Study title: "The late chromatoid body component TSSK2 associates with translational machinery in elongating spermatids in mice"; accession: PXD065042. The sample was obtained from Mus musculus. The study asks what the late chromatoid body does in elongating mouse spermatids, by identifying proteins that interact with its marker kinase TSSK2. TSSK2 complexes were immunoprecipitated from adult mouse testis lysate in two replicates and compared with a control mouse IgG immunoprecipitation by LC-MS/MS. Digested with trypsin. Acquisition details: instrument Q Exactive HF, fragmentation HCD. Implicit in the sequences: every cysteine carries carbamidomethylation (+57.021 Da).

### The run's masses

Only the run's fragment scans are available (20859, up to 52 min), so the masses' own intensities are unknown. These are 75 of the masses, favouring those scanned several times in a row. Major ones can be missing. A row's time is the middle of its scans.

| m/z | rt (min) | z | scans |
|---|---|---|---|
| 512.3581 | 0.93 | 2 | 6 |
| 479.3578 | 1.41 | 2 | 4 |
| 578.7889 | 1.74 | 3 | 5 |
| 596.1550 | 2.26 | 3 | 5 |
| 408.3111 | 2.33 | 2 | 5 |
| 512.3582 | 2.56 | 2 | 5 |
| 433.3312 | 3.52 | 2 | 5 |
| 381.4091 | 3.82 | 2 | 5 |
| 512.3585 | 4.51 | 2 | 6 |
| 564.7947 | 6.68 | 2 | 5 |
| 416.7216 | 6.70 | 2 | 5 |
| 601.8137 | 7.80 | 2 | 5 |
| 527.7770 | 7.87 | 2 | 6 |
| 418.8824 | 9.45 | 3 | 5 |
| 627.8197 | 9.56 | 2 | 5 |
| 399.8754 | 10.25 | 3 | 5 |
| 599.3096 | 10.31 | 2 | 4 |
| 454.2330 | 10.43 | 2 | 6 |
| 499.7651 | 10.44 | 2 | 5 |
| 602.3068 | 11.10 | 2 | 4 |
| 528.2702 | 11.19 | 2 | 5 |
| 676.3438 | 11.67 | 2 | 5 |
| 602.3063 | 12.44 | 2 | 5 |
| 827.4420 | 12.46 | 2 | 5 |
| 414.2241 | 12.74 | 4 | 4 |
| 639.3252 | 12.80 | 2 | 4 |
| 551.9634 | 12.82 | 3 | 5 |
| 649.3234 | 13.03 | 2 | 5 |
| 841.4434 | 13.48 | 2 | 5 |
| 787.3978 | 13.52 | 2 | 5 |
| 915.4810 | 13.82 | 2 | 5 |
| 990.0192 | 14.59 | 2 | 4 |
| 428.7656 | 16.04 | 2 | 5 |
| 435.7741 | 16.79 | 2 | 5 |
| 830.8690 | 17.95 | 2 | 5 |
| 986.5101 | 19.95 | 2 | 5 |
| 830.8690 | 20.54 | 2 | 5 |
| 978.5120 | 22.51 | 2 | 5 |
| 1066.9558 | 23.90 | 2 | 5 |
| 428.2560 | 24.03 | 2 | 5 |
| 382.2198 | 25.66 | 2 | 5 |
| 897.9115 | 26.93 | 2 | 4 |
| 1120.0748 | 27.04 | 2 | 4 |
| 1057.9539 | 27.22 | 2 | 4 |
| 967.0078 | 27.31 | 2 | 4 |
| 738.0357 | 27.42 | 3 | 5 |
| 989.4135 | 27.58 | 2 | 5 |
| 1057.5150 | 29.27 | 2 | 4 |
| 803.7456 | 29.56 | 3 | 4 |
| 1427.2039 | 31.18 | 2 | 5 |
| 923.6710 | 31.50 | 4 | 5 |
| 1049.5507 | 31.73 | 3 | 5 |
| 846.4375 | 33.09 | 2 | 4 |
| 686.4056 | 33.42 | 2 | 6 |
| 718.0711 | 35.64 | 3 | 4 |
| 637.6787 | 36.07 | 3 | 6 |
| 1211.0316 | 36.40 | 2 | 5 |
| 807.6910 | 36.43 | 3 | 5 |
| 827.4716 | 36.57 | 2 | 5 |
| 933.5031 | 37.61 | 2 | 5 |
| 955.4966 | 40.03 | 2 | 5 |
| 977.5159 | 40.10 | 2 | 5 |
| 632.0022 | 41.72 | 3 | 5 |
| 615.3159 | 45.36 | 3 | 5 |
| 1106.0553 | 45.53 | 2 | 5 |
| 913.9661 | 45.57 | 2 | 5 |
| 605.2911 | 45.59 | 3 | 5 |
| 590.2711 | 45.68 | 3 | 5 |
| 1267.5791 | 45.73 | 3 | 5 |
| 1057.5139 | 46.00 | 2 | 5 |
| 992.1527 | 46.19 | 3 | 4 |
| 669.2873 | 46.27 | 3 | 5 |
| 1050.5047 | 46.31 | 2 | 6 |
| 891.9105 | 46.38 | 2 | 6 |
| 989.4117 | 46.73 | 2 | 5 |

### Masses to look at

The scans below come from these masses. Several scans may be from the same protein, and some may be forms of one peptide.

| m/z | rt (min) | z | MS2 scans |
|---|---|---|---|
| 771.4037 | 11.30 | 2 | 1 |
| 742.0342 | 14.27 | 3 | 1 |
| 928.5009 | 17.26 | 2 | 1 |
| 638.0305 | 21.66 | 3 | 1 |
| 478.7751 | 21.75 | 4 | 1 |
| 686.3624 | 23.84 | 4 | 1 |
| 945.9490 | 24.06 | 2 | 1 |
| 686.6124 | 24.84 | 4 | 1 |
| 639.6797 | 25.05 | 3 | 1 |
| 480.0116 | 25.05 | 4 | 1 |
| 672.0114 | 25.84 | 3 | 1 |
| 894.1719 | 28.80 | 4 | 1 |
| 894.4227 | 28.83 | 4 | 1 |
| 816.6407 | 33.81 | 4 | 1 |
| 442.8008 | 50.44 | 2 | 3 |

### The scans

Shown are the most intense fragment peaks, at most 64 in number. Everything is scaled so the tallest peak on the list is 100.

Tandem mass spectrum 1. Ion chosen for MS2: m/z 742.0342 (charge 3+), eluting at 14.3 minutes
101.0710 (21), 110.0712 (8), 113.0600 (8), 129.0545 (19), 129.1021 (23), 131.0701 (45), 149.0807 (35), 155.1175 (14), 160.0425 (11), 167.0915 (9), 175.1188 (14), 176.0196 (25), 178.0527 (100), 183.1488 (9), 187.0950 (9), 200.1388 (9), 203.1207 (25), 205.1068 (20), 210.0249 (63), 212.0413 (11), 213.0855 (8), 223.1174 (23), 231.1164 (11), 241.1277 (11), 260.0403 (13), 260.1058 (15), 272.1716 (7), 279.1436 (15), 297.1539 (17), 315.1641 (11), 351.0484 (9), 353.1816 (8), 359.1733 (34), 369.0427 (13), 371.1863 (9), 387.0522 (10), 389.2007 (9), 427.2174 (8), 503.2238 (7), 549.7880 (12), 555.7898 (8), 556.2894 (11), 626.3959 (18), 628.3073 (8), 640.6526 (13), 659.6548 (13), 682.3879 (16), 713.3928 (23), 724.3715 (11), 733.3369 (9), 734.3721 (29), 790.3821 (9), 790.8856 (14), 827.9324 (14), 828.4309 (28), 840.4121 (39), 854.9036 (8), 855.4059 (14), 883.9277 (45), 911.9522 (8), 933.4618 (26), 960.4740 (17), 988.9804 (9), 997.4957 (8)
Ions assigned: 175.12 -> y(1) +R; 734.37 -> y(14) 2+; 840.41 -> y(16) 2+ +PD; 883.93 -> y(17) 2+ +S; 933.46 -> y(18) 2+ +V; 997.50 -> y(19) 2+ +Q; 231.12 -> b(2) +VM; 359.17 -> b(3) +Q; 988.98 -> y(19)-NH3 2+; 203.12 -> a(2); 297.15 -> internal-QVS-H2O; 315.16 -> internal-QVS; 101.07 -> imm(Q); 110.07 -> imm(H)
First choice: VMQVSPDGQHLASGDRSGNLR [highly likely, 90%]
Source protein: WD repeat-containing protein 62 (Wdr62, Q3U3T8)

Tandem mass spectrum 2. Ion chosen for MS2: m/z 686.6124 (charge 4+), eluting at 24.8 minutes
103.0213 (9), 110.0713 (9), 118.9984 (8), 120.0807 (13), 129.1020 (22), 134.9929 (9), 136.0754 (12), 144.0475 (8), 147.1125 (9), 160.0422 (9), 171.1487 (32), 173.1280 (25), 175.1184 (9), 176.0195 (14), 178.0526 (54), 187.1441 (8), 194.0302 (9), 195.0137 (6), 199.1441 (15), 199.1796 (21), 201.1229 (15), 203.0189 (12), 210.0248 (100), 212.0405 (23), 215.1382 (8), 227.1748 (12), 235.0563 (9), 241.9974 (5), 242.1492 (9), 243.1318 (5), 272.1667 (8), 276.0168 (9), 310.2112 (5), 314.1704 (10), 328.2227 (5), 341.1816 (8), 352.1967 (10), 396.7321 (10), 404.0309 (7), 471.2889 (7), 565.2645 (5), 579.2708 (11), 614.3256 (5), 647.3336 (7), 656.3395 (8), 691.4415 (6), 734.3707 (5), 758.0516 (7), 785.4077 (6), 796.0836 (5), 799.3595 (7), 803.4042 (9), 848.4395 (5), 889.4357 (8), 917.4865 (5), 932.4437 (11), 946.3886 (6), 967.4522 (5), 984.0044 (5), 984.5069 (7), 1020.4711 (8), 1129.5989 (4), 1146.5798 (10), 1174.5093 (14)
Ions assigned: 175.12 -> y(1) +R; 396.73 -> y(7) 2+; 647.33 -> y(12) 2+; 785.41 -> y(14) 2+ +YI; 984.00 -> y(18) 2+; 656.34 -> y(18) 3+; 734.37 -> y(20) 3+ +FS; 758.05 -> y(21) 3+ +A; 848.44 -> y(24) 3+ +SAL; 201.12 -> b(2) +SL; 341.18 -> b(4)-H2O; 173.13 -> a(2); 110.07 -> imm(H); 120.08 -> imm(F); 136.08 -> imm(Y); 984.51 -> y(18) 2+ 13C
First choice: SLSALAFSPDGKYIVTGEN[Deamidated]GHRPAVR [more likely than not, 80%]
Source protein: a variant or close relative of WD repeat-containing protein 62 (Wdr62, Q3U3T8), if the peptide is right

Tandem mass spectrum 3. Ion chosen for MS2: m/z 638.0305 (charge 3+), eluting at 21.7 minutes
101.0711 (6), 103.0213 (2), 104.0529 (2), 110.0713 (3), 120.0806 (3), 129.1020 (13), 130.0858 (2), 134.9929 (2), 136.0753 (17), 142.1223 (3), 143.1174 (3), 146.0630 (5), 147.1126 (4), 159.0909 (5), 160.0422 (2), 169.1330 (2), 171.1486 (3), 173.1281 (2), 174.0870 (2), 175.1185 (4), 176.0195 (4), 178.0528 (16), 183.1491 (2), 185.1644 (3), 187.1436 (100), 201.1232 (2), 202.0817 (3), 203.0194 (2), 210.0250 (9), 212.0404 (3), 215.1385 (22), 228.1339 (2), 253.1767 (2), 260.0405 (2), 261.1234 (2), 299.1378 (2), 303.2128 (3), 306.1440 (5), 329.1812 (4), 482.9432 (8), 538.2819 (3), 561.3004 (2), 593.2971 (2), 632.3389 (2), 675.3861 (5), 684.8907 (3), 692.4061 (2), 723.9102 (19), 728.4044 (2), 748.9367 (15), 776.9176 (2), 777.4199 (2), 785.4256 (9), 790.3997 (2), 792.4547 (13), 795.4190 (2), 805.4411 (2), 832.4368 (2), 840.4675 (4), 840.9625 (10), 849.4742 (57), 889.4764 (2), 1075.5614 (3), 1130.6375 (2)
Ions assigned: 147.11 -> y(1) +K; 692.41 -> y(5); 1130.64 -> y(9); 748.94 -> y(12) 2+ +PLR; 792.45 -> y(13) 2+ +S; 849.47 -> y(14) 2+ +N; 215.14 -> b(2) +TI; 329.18 -> b(3) +N; 561.30 -> b(10) 2+; 129.10 -> y(1)-H2O; 130.09 -> y(1)-NH3; 675.39 -> y(5)-NH3; 840.47 -> y(14)-H2O 2+; 840.96 -> y(14)-NH3 2+; 187.14 -> a(2); 174.09 -> internal-NS-CO; 202.08 -> internal-NS; 228.13 -> internal-IN; 101.07 -> imm(Q); 120.08 -> imm(F)
First choice: TINSPLRPNQVIRFEK [highly likely, 90%]
Source protein: Complement C1q subcomponent subunit B (C1qb, P14106)

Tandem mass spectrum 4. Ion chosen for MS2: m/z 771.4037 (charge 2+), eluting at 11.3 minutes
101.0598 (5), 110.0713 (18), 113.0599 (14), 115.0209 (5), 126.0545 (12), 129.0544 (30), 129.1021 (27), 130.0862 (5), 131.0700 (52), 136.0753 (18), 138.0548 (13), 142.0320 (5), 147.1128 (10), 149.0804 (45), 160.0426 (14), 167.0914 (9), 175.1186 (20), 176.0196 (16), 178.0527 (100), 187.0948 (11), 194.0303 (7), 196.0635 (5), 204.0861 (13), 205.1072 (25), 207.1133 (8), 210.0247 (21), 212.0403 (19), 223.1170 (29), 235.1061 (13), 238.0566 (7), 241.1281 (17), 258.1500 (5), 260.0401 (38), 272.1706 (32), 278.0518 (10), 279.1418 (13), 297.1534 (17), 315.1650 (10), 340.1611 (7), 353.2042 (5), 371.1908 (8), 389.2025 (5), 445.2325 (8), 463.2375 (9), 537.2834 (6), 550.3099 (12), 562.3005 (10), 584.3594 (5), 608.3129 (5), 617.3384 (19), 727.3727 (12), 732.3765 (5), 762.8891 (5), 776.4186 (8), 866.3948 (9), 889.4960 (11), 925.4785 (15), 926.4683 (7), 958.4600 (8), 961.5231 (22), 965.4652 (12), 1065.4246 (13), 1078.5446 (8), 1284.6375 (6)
Ions assigned: 175.12 -> y(1) +R; 617.34 -> y(5); 732.38 -> y(6) +D; 958.46 -> y(8) +PE; 1284.64 -> y(12); 584.36 -> b(6); 925.48 -> b(9) +PED; 463.24 -> b(9) 2+; 241.13 -> b(2)-NH3; 762.89 -> precursor-NH3 2+
First choice: TRLAAAPEDTVQNR [highly likely, 90%]
Source protein: WD repeat-containing protein 62 (Wdr62, Q3U3T8)

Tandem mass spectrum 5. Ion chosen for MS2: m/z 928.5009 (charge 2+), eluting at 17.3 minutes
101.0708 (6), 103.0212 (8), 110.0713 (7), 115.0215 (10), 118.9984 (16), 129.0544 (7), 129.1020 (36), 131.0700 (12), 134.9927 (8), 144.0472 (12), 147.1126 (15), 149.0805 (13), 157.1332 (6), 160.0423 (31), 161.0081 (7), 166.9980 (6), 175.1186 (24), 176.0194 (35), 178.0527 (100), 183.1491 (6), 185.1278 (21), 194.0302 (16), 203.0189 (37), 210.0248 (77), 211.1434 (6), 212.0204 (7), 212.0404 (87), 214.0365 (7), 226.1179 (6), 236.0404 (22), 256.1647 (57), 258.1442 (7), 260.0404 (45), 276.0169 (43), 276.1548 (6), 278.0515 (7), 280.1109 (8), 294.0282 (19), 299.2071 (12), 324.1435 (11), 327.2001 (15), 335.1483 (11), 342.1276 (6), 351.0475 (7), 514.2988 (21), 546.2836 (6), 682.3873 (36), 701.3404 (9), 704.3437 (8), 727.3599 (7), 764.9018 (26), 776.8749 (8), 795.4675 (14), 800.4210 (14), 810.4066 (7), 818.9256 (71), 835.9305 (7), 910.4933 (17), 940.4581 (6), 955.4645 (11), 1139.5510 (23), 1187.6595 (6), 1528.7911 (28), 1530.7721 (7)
Ions assigned: 147.11 -> y(1) +K; 276.15 -> y(2) +E; 1187.66 -> y(10); 1528.79 -> y(13) +PED; 764.90 -> y(13) 2+; 800.42 -> y(14) 2+ +A; 835.93 -> y(15) 2+ +A; 185.13 -> b(2) +LA; 256.16 -> b(3) +A; 327.20 -> b(4) +A; 129.10 -> y(1)-H2O; 258.14 -> y(2)-H2O; 157.13 -> a(2); 299.21 -> a(4); 101.07 -> imm(Q)
First choice: LAAAPEDTVQNRVTLEK at M+1 [highly likely, 90%]
Source protein: WD repeat-containing protein 62 (Wdr62, Q3U3T8)

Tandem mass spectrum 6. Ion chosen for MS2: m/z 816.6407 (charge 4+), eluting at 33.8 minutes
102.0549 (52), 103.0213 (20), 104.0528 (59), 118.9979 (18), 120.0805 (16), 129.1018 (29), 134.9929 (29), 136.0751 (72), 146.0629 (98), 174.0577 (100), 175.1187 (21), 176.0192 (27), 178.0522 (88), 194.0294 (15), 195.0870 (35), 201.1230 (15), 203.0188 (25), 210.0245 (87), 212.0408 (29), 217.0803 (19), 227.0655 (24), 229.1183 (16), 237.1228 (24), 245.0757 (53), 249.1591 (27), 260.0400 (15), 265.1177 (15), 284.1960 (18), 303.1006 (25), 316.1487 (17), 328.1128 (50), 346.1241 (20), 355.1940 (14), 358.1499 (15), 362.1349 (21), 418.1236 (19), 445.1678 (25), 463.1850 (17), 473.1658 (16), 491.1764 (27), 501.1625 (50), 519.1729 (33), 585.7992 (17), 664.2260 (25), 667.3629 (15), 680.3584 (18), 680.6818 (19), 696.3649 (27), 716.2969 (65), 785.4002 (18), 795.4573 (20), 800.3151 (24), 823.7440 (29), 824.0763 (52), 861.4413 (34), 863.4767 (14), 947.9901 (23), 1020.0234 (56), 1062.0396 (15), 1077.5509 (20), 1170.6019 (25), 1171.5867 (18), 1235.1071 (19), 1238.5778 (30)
Ions assigned: 175.12 -> y(1) +R; 667.36 -> y(5); 795.46 -> y(6) +K; 1170.60 -> y(9) +PYD; 585.80 -> y(9) 2+; 1020.02 -> y(16) 2+; 680.36 -> y(16) 3+; 1077.55 -> y(17) 2+ +D; 785.40 -> y(19) 3+ +SL; 1235.11 -> y(20) 2+ +D; 823.74 -> y(20) 3+; 861.44 -> y(21) 3+ +I; 174.06 -> b(1) +[Acetyl]-M; 303.10 -> b(2) +E; 418.12 -> b(3) +D; 519.17 -> b(4) +T; 501.16 -> b(4)-H2O; 664.23 -> b(5)-H2O; 146.06 -> a(1); 491.18 -> a(4); 316.15 -> internal-IDS; 328.11 -> internal-EDT-H2O; 346.12 -> internal-EDT; 355.19 -> internal-PEK; 102.05 -> imm(E); 104.05 -> imm(M); 136.08 -> imm(Y); 824.08 -> y(20) 3+ 13C
First choice: [Acetyl]-MEDTYIDSLDPEKLLQCPYDKNHQIR [almost certain, 99%]
Source protein: Gametocyte-specific factor 1 (Gtsf1, Q9DAN6)

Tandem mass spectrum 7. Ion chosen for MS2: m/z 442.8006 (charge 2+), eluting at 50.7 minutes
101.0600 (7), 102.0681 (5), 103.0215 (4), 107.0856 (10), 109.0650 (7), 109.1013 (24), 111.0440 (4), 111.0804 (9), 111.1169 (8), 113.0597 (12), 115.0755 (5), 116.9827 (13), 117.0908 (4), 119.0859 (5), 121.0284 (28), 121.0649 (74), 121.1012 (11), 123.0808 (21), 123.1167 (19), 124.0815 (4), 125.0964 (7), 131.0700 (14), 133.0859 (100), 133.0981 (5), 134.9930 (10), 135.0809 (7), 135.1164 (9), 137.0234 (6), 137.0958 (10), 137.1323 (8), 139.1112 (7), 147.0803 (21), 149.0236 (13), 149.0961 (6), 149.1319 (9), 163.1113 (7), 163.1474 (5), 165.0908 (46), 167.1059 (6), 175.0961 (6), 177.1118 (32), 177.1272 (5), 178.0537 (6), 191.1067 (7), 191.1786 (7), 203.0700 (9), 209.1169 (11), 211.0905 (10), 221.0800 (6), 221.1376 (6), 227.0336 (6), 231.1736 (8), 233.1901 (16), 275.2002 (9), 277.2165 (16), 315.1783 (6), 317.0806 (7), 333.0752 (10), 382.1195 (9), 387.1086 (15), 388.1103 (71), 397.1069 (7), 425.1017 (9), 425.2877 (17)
Ions assigned: 425.29 -> b(4)
First choice: KPAKSILK [about even, 60%]
Source protein: Regulation of nuclear pre-mRNA domain-containing protein 2 (Rprd2, Q6NXI6), if the peptide is right

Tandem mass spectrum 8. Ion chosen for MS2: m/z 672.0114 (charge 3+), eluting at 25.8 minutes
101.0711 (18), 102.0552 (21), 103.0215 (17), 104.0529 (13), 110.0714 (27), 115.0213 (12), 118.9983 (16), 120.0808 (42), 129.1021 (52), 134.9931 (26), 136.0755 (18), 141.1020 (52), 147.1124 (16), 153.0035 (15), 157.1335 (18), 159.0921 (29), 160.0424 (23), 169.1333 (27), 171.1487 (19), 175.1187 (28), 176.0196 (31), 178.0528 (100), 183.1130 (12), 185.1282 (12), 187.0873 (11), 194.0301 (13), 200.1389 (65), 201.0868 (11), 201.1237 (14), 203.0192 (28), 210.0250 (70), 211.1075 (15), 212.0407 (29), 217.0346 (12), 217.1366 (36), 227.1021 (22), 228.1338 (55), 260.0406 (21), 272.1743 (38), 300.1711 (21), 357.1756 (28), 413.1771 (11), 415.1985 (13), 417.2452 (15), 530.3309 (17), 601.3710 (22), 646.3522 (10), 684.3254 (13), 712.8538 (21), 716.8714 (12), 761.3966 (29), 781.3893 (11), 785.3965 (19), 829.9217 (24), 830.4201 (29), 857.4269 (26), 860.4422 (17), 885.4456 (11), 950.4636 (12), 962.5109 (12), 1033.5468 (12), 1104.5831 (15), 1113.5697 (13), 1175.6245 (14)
Ions assigned: 147.11 -> y(1) +K; 785.40 -> y(7); 1113.57 -> y(10) +TQV; 857.43 -> y(15) 2+; 950.46 -> y(16) 2+ +W; 300.17 -> b(2) +IW; 415.20 -> b(3) +D; 129.10 -> y(1)-H2O; 272.17 -> a(2); 101.07 -> imm(Q); 102.06 -> imm(E); 104.05 -> imm(M); 110.07 -> imm(H); 159.09 -> imm(W)
First choice: IWDVEEKTQVAEMLGHK at M+1 [more likely than not, 80%]
Source protein: WD repeat-containing protein 62 (Wdr62, Q3U3T8), if the peptide is right

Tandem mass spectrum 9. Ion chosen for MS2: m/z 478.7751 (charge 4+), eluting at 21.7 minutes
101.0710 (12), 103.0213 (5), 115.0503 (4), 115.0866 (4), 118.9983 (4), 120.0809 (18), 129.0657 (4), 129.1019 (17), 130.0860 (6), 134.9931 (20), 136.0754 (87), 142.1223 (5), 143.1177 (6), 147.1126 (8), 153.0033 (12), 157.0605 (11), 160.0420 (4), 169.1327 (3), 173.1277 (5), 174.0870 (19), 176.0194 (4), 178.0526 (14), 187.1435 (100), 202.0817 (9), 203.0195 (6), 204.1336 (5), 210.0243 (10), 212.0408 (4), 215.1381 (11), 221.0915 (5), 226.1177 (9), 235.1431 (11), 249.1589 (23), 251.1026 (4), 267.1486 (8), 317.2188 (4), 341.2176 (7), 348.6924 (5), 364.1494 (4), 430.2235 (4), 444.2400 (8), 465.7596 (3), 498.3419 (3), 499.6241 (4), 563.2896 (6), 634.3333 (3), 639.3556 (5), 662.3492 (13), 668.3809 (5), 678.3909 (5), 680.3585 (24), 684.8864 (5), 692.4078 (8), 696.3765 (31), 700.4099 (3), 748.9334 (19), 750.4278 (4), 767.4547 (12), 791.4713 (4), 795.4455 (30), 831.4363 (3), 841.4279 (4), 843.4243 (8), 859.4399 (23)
The same neutral mass as scan 3, in a different charge state and at about the same time. Shared peaks include scan 3's b(2), y(1), y(5) and y(12) 2+.
Ions assigned: 147.11 -> y(1) +K; 692.41 -> y(5); 791.47 -> y(6) +V; 700.41 -> y(11) 2+; 748.93 -> y(12) 2+ +P; 499.62 -> y(12) 3+; 215.14 -> b(2) +TI; 129.10 -> y(1)-H2O; 130.09 -> y(1)-NH3; 187.14 -> a(2); 341.22 -> internal-QVI; 101.07 -> imm(Q); 120.08 -> imm(F)
First choice: TINSPLRPNQVIRFEK [highly likely, 90%]
Source protein: Complement C1q subcomponent subunit B (C1qb, P14106)

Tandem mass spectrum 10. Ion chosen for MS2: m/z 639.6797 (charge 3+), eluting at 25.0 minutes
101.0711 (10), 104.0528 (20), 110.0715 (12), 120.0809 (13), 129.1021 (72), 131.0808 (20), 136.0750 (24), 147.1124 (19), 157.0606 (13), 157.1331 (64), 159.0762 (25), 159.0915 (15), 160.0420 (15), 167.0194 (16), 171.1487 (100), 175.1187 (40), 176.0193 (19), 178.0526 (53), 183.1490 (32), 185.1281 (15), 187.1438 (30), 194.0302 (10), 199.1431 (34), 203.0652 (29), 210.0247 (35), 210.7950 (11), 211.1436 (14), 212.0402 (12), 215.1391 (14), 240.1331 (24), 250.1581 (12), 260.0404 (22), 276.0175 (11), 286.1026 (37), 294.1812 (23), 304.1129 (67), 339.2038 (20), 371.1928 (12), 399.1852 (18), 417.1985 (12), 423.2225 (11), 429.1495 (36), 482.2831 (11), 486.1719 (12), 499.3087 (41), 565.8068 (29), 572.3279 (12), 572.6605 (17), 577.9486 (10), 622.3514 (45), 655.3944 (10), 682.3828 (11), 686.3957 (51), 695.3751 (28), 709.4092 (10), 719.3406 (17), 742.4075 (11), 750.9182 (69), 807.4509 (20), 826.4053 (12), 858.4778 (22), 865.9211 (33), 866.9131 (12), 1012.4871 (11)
Ions assigned: 175.12 -> y(1) +R; 499.31 -> y(4) +PAR; 250.16 -> y(4) 2+; 655.39 -> y(6) +GV; 565.81 -> y(11) 2+; 622.35 -> y(12) 2+ +L; 686.40 -> y(13) 2+ +K; 750.92 -> y(14) 2+ +E; 572.33 -> y(16) 3+ +TI; 203.07 -> b(2) +SD; 304.11 -> b(3) +T; 417.20 -> b(4) +I; 482.28 -> y(4)-NH3; 709.41 -> y(7)-NH3; 742.41 -> y(14)-NH3 2+; 286.10 -> b(3)-H2O; 399.19 -> b(4)-H2O; 104.05 -> imm(M); 572.66 -> y(16) 3+ 13C
First choice: SDTIEKLSSVMAGVPARR [almost certain, 99%]
Source protein: WD repeat-containing protein 62 (Wdr62, Q3U3T8)

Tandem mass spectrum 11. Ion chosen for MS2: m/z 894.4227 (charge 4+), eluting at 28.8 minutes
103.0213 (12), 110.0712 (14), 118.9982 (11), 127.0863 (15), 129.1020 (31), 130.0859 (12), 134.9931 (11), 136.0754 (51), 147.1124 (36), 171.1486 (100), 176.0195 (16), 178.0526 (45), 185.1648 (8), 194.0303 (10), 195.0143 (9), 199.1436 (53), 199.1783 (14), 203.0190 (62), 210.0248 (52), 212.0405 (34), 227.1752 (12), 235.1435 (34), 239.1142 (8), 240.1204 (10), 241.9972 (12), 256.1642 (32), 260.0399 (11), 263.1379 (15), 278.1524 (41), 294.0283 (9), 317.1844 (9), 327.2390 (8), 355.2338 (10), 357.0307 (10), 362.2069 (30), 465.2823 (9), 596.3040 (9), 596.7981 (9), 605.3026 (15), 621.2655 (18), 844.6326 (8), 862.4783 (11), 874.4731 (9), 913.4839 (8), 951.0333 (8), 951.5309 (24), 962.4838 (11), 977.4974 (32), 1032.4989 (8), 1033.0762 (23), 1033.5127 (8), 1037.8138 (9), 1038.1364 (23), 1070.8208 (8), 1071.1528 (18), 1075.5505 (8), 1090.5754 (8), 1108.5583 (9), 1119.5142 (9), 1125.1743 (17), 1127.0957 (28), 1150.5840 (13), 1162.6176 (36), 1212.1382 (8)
Ions assigned: 147.11 -> y(1) +K; 278.15 -> y(2) +M; 621.27 -> y(5) +PMD; 1070.82 -> y(28) 3+; 1125.17 -> y(29) 3+ +Y; 199.14 -> b(2) +VV; 362.21 -> b(3) +Y; 129.10 -> y(1)-H2O; 130.09 -> y(1)-NH3; 171.15 -> a(2); 110.07 -> imm(H); 136.08 -> imm(Y); 1071.15 -> y(28) 3+ 13C
First choice: VVYVENDIQHLQDLSHFPDRGSENGTPMDMK at M+3 [about even, 55%]
Source protein: WD repeat-containing protein 62 (Wdr62, Q3U3T8), if the peptide is right

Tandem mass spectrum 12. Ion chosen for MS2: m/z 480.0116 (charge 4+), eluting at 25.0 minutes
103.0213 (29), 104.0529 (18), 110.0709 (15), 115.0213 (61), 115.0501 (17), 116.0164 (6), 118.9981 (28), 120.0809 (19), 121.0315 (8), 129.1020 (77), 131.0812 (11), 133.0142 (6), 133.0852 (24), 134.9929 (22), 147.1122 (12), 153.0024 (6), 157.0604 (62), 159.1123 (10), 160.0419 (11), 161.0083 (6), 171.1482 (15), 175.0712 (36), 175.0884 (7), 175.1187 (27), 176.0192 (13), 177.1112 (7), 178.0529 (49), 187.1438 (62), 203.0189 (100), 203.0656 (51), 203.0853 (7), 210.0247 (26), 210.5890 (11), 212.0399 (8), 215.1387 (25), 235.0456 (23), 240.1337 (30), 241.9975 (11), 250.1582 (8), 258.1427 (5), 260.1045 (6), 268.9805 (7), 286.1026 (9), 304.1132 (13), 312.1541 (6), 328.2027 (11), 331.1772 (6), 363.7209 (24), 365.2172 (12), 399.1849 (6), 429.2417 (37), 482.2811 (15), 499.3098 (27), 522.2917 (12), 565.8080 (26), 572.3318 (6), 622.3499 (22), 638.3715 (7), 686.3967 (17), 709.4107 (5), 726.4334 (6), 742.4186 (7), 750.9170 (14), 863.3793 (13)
The same neutral mass as scan 10, in a different charge state and at about the same time. The peaks in common include scan 10's b(3), y(1), y(4), y(4) 2+, y(11) 2+, y(12) 2+, y(13) 2+ and y(14) 2+.
Ions assigned: 175.12 -> y(1) +R; 499.31 -> y(4) +PAR; 250.16 -> y(4) 2+; 328.20 -> y(6) 2+ +GV; 726.43 -> y(7) +A; 363.72 -> y(7) 2+; 429.24 -> y(8) 2+ +M; 522.29 -> y(10) 2+ +SV; 565.81 -> y(11) 2+ +S; 622.35 -> y(12) 2+ +L; 686.40 -> y(13) 2+ +K; 750.92 -> y(14) 2+ +E; 203.07 -> b(2) +SD; 304.11 -> b(3) +T; 482.28 -> y(4)-NH3; 638.37 -> y(6)-NH3; 709.41 -> y(7)-NH3; 286.10 -> b(3)-H2O; 399.18 -> b(4)-H2O; 175.07 -> a(2); 260.10 -> internal-MAG; 104.05 -> imm(M)
First choice: SDTIEKLSSVMAGVPARR [almost certain, 99%]
Source protein: WD repeat-containing protein 62 (Wdr62, Q3U3T8)

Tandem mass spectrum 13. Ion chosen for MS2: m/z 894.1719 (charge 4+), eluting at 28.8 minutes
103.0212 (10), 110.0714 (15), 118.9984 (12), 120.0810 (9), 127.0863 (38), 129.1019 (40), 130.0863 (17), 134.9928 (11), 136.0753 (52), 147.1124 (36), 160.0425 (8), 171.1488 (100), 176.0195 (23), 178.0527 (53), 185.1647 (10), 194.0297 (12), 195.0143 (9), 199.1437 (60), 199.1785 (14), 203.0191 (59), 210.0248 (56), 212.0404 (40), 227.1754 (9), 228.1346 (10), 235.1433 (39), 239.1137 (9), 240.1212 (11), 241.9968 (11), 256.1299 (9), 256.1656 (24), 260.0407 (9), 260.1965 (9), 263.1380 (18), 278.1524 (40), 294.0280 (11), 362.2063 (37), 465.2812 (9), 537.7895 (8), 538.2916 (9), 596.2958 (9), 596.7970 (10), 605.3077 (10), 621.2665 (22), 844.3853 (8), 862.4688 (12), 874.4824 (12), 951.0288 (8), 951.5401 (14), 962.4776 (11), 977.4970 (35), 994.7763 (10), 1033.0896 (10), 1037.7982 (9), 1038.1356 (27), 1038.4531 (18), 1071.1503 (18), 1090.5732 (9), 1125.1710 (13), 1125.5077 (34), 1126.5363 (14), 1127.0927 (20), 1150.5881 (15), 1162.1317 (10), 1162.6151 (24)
Ions assigned: 147.11 -> y(1) +K; 278.15 -> y(2) +M; 621.27 -> y(5) +PMD; 994.78 -> y(26) 3+; 1037.80 -> y(27) 3+ +E; 1125.17 -> y(29) 3+ +YV; 199.14 -> b(2) +VV; 362.21 -> b(3) +Y; 129.10 -> y(1)-H2O; 130.09 -> y(1)-NH3; 171.15 -> a(2); 256.13 -> internal-GTP; 110.07 -> imm(H); 120.08 -> imm(F); 136.08 -> imm(Y); 1038.14 -> y(27) 3+ 13C; 1125.51 -> y(29) 3+ 13C
First choice: VVYVENDIQHLQDLSHFPDRGSENGTPMDMK at M+2 [about even, 55%]
Source protein: WD repeat-containing protein 62 (Wdr62, Q3U3T8), if the peptide is right

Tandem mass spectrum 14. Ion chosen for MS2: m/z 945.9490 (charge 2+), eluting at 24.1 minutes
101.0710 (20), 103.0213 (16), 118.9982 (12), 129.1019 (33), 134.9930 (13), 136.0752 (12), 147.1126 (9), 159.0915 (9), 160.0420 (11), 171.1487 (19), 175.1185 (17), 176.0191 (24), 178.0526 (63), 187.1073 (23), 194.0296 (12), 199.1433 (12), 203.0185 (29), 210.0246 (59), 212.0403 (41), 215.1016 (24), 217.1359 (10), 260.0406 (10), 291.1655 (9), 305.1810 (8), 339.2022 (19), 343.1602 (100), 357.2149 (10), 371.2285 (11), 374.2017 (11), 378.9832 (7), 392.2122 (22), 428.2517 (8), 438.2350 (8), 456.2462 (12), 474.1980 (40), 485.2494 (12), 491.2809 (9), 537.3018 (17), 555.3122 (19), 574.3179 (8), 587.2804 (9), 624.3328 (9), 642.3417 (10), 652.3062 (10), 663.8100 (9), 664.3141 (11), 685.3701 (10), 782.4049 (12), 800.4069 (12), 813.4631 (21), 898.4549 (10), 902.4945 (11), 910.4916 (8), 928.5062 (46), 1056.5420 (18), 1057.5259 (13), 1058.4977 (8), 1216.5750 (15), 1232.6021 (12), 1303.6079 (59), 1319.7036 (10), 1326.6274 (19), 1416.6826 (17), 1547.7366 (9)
Ions assigned: 175.12 -> y(1) +R; 485.25 -> y(3) +YF; 685.37 -> y(5) +SI; 813.46 -> y(6) +K; 1056.54 -> y(9) +GAD; 1216.58 -> y(10) +C; 1303.61 -> y(11) +S; 652.31 -> y(11) 2+; 1416.68 -> y(12) +I; 1547.74 -> y(13) +M; 215.10 -> b(2) +DV; 343.16 -> b(3) +Q; 474.20 -> b(4) +M; 587.28 -> b(5) +I; 187.11 -> a(2); 101.07 -> imm(Q); 136.08 -> imm(Y)
First choice: DVQMISCGADKSIYFR at M+1 [almost certain, 99%]
Source protein: WD repeat-containing protein 62 (Wdr62, Q3U3T8)

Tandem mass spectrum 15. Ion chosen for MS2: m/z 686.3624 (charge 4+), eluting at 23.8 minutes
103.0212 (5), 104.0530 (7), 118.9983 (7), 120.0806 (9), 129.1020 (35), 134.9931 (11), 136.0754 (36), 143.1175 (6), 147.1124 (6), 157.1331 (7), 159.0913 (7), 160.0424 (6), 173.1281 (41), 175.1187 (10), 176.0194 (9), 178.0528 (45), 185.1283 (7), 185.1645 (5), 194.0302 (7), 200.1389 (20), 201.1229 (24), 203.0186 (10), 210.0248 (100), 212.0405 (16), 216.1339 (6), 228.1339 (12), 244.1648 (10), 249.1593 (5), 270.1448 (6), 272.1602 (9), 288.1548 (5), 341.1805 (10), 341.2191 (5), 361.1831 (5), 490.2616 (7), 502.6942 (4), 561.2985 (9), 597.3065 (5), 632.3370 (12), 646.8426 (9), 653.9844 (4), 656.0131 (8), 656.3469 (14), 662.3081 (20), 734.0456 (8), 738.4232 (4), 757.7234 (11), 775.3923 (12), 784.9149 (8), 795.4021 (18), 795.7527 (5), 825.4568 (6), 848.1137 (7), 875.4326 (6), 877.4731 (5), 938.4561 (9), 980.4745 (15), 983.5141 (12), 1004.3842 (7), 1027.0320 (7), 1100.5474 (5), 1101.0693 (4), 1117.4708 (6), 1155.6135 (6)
Ions assigned: 175.12 -> y(1) +R; 597.31 -> y(11) 2+; 646.84 -> y(12) 2+ +V; 784.91 -> y(14) 2+ +YI; 877.47 -> y(16) 2+ +GK; 983.51 -> y(18) 2+ +PD; 656.01 -> y(18) 3+; 1027.03 -> y(19) 2+ +S; 734.05 -> y(20) 3+ +F; 757.72 -> y(21) 3+ +A; 848.11 -> y(24) 3+ +SAL; 201.12 -> b(2) +SL; 288.15 -> b(3) +S; 270.14 -> b(3)-H2O; 341.18 -> b(4)-H2O; 173.13 -> a(2); 272.16 -> internal-LSA; 120.08 -> imm(F); 136.08 -> imm(Y); 656.35 -> y(18) 3+ 13C
First choice: SLSALAFSPDGKYIVTGENGHRPAVR [highly likely, 90%]
Source protein: a variant or close relative of WD repeat-containing protein 62 (Wdr62, Q3U3T8)

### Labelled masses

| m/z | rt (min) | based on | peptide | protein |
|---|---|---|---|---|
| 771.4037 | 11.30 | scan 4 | TRLAAAPEDTVQNR | Wdr62 |
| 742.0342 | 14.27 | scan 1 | VMQVSPDGQHLASGDRSGNLR | Wdr62 |
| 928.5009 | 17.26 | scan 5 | LAAAPEDTVQNRVTLEK at M+1 | Wdr62 |
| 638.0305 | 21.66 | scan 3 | TINSPLRPNQVIRFEK | C1qb |
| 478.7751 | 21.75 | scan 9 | TINSPLRPNQVIRFEK | C1qb |
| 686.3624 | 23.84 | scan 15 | SLSALAFSPDGKYIVTGENGHRPAVR | a variant or close relative of Wdr62 |
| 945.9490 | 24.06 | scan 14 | DVQMISCGADKSIYFR at M+1 | Wdr62 |
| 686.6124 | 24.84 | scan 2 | SLSALAFSPDGKYIVTGEN[Deamidated]GHRPAVR (uncertain) | a variant or close relative of Wdr62, if the peptide is right |
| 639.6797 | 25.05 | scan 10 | SDTIEKLSSVMAGVPARR | Wdr62 |
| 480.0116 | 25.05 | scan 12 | SDTIEKLSSVMAGVPARR | Wdr62 |
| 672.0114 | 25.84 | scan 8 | IWDVEEKTQVAEMLGHK at M+1 (uncertain) | Wdr62, if the peptide is right |
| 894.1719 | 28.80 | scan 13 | VVYVENDIQHLQDLSHFPDRGSENGTPMDMK at M+2 (uncertain) | Wdr62, if the peptide is right |
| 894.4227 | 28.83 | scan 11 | VVYVENDIQHLQDLSHFPDRGSENGTPMDMK at M+3 (uncertain) | Wdr62, if the peptide is right |
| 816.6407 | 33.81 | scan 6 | [Acetyl]-MEDTYIDSLDPEKLLQCPYDKNHQIR | Gtsf1 |
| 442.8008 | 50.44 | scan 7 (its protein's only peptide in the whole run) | KPAKSILK (uncertain) | Rprd2, if the peptide is right (rests on one peptide) |

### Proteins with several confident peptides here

- Scans 1, 4, 5, 10, 12, 14 and 15: 6 peptides of WD repeat-containing protein 62 (Wdr62, Q3U3T8) or of its close relatives. Scans 2, 8, 11 and 13 may belong here too.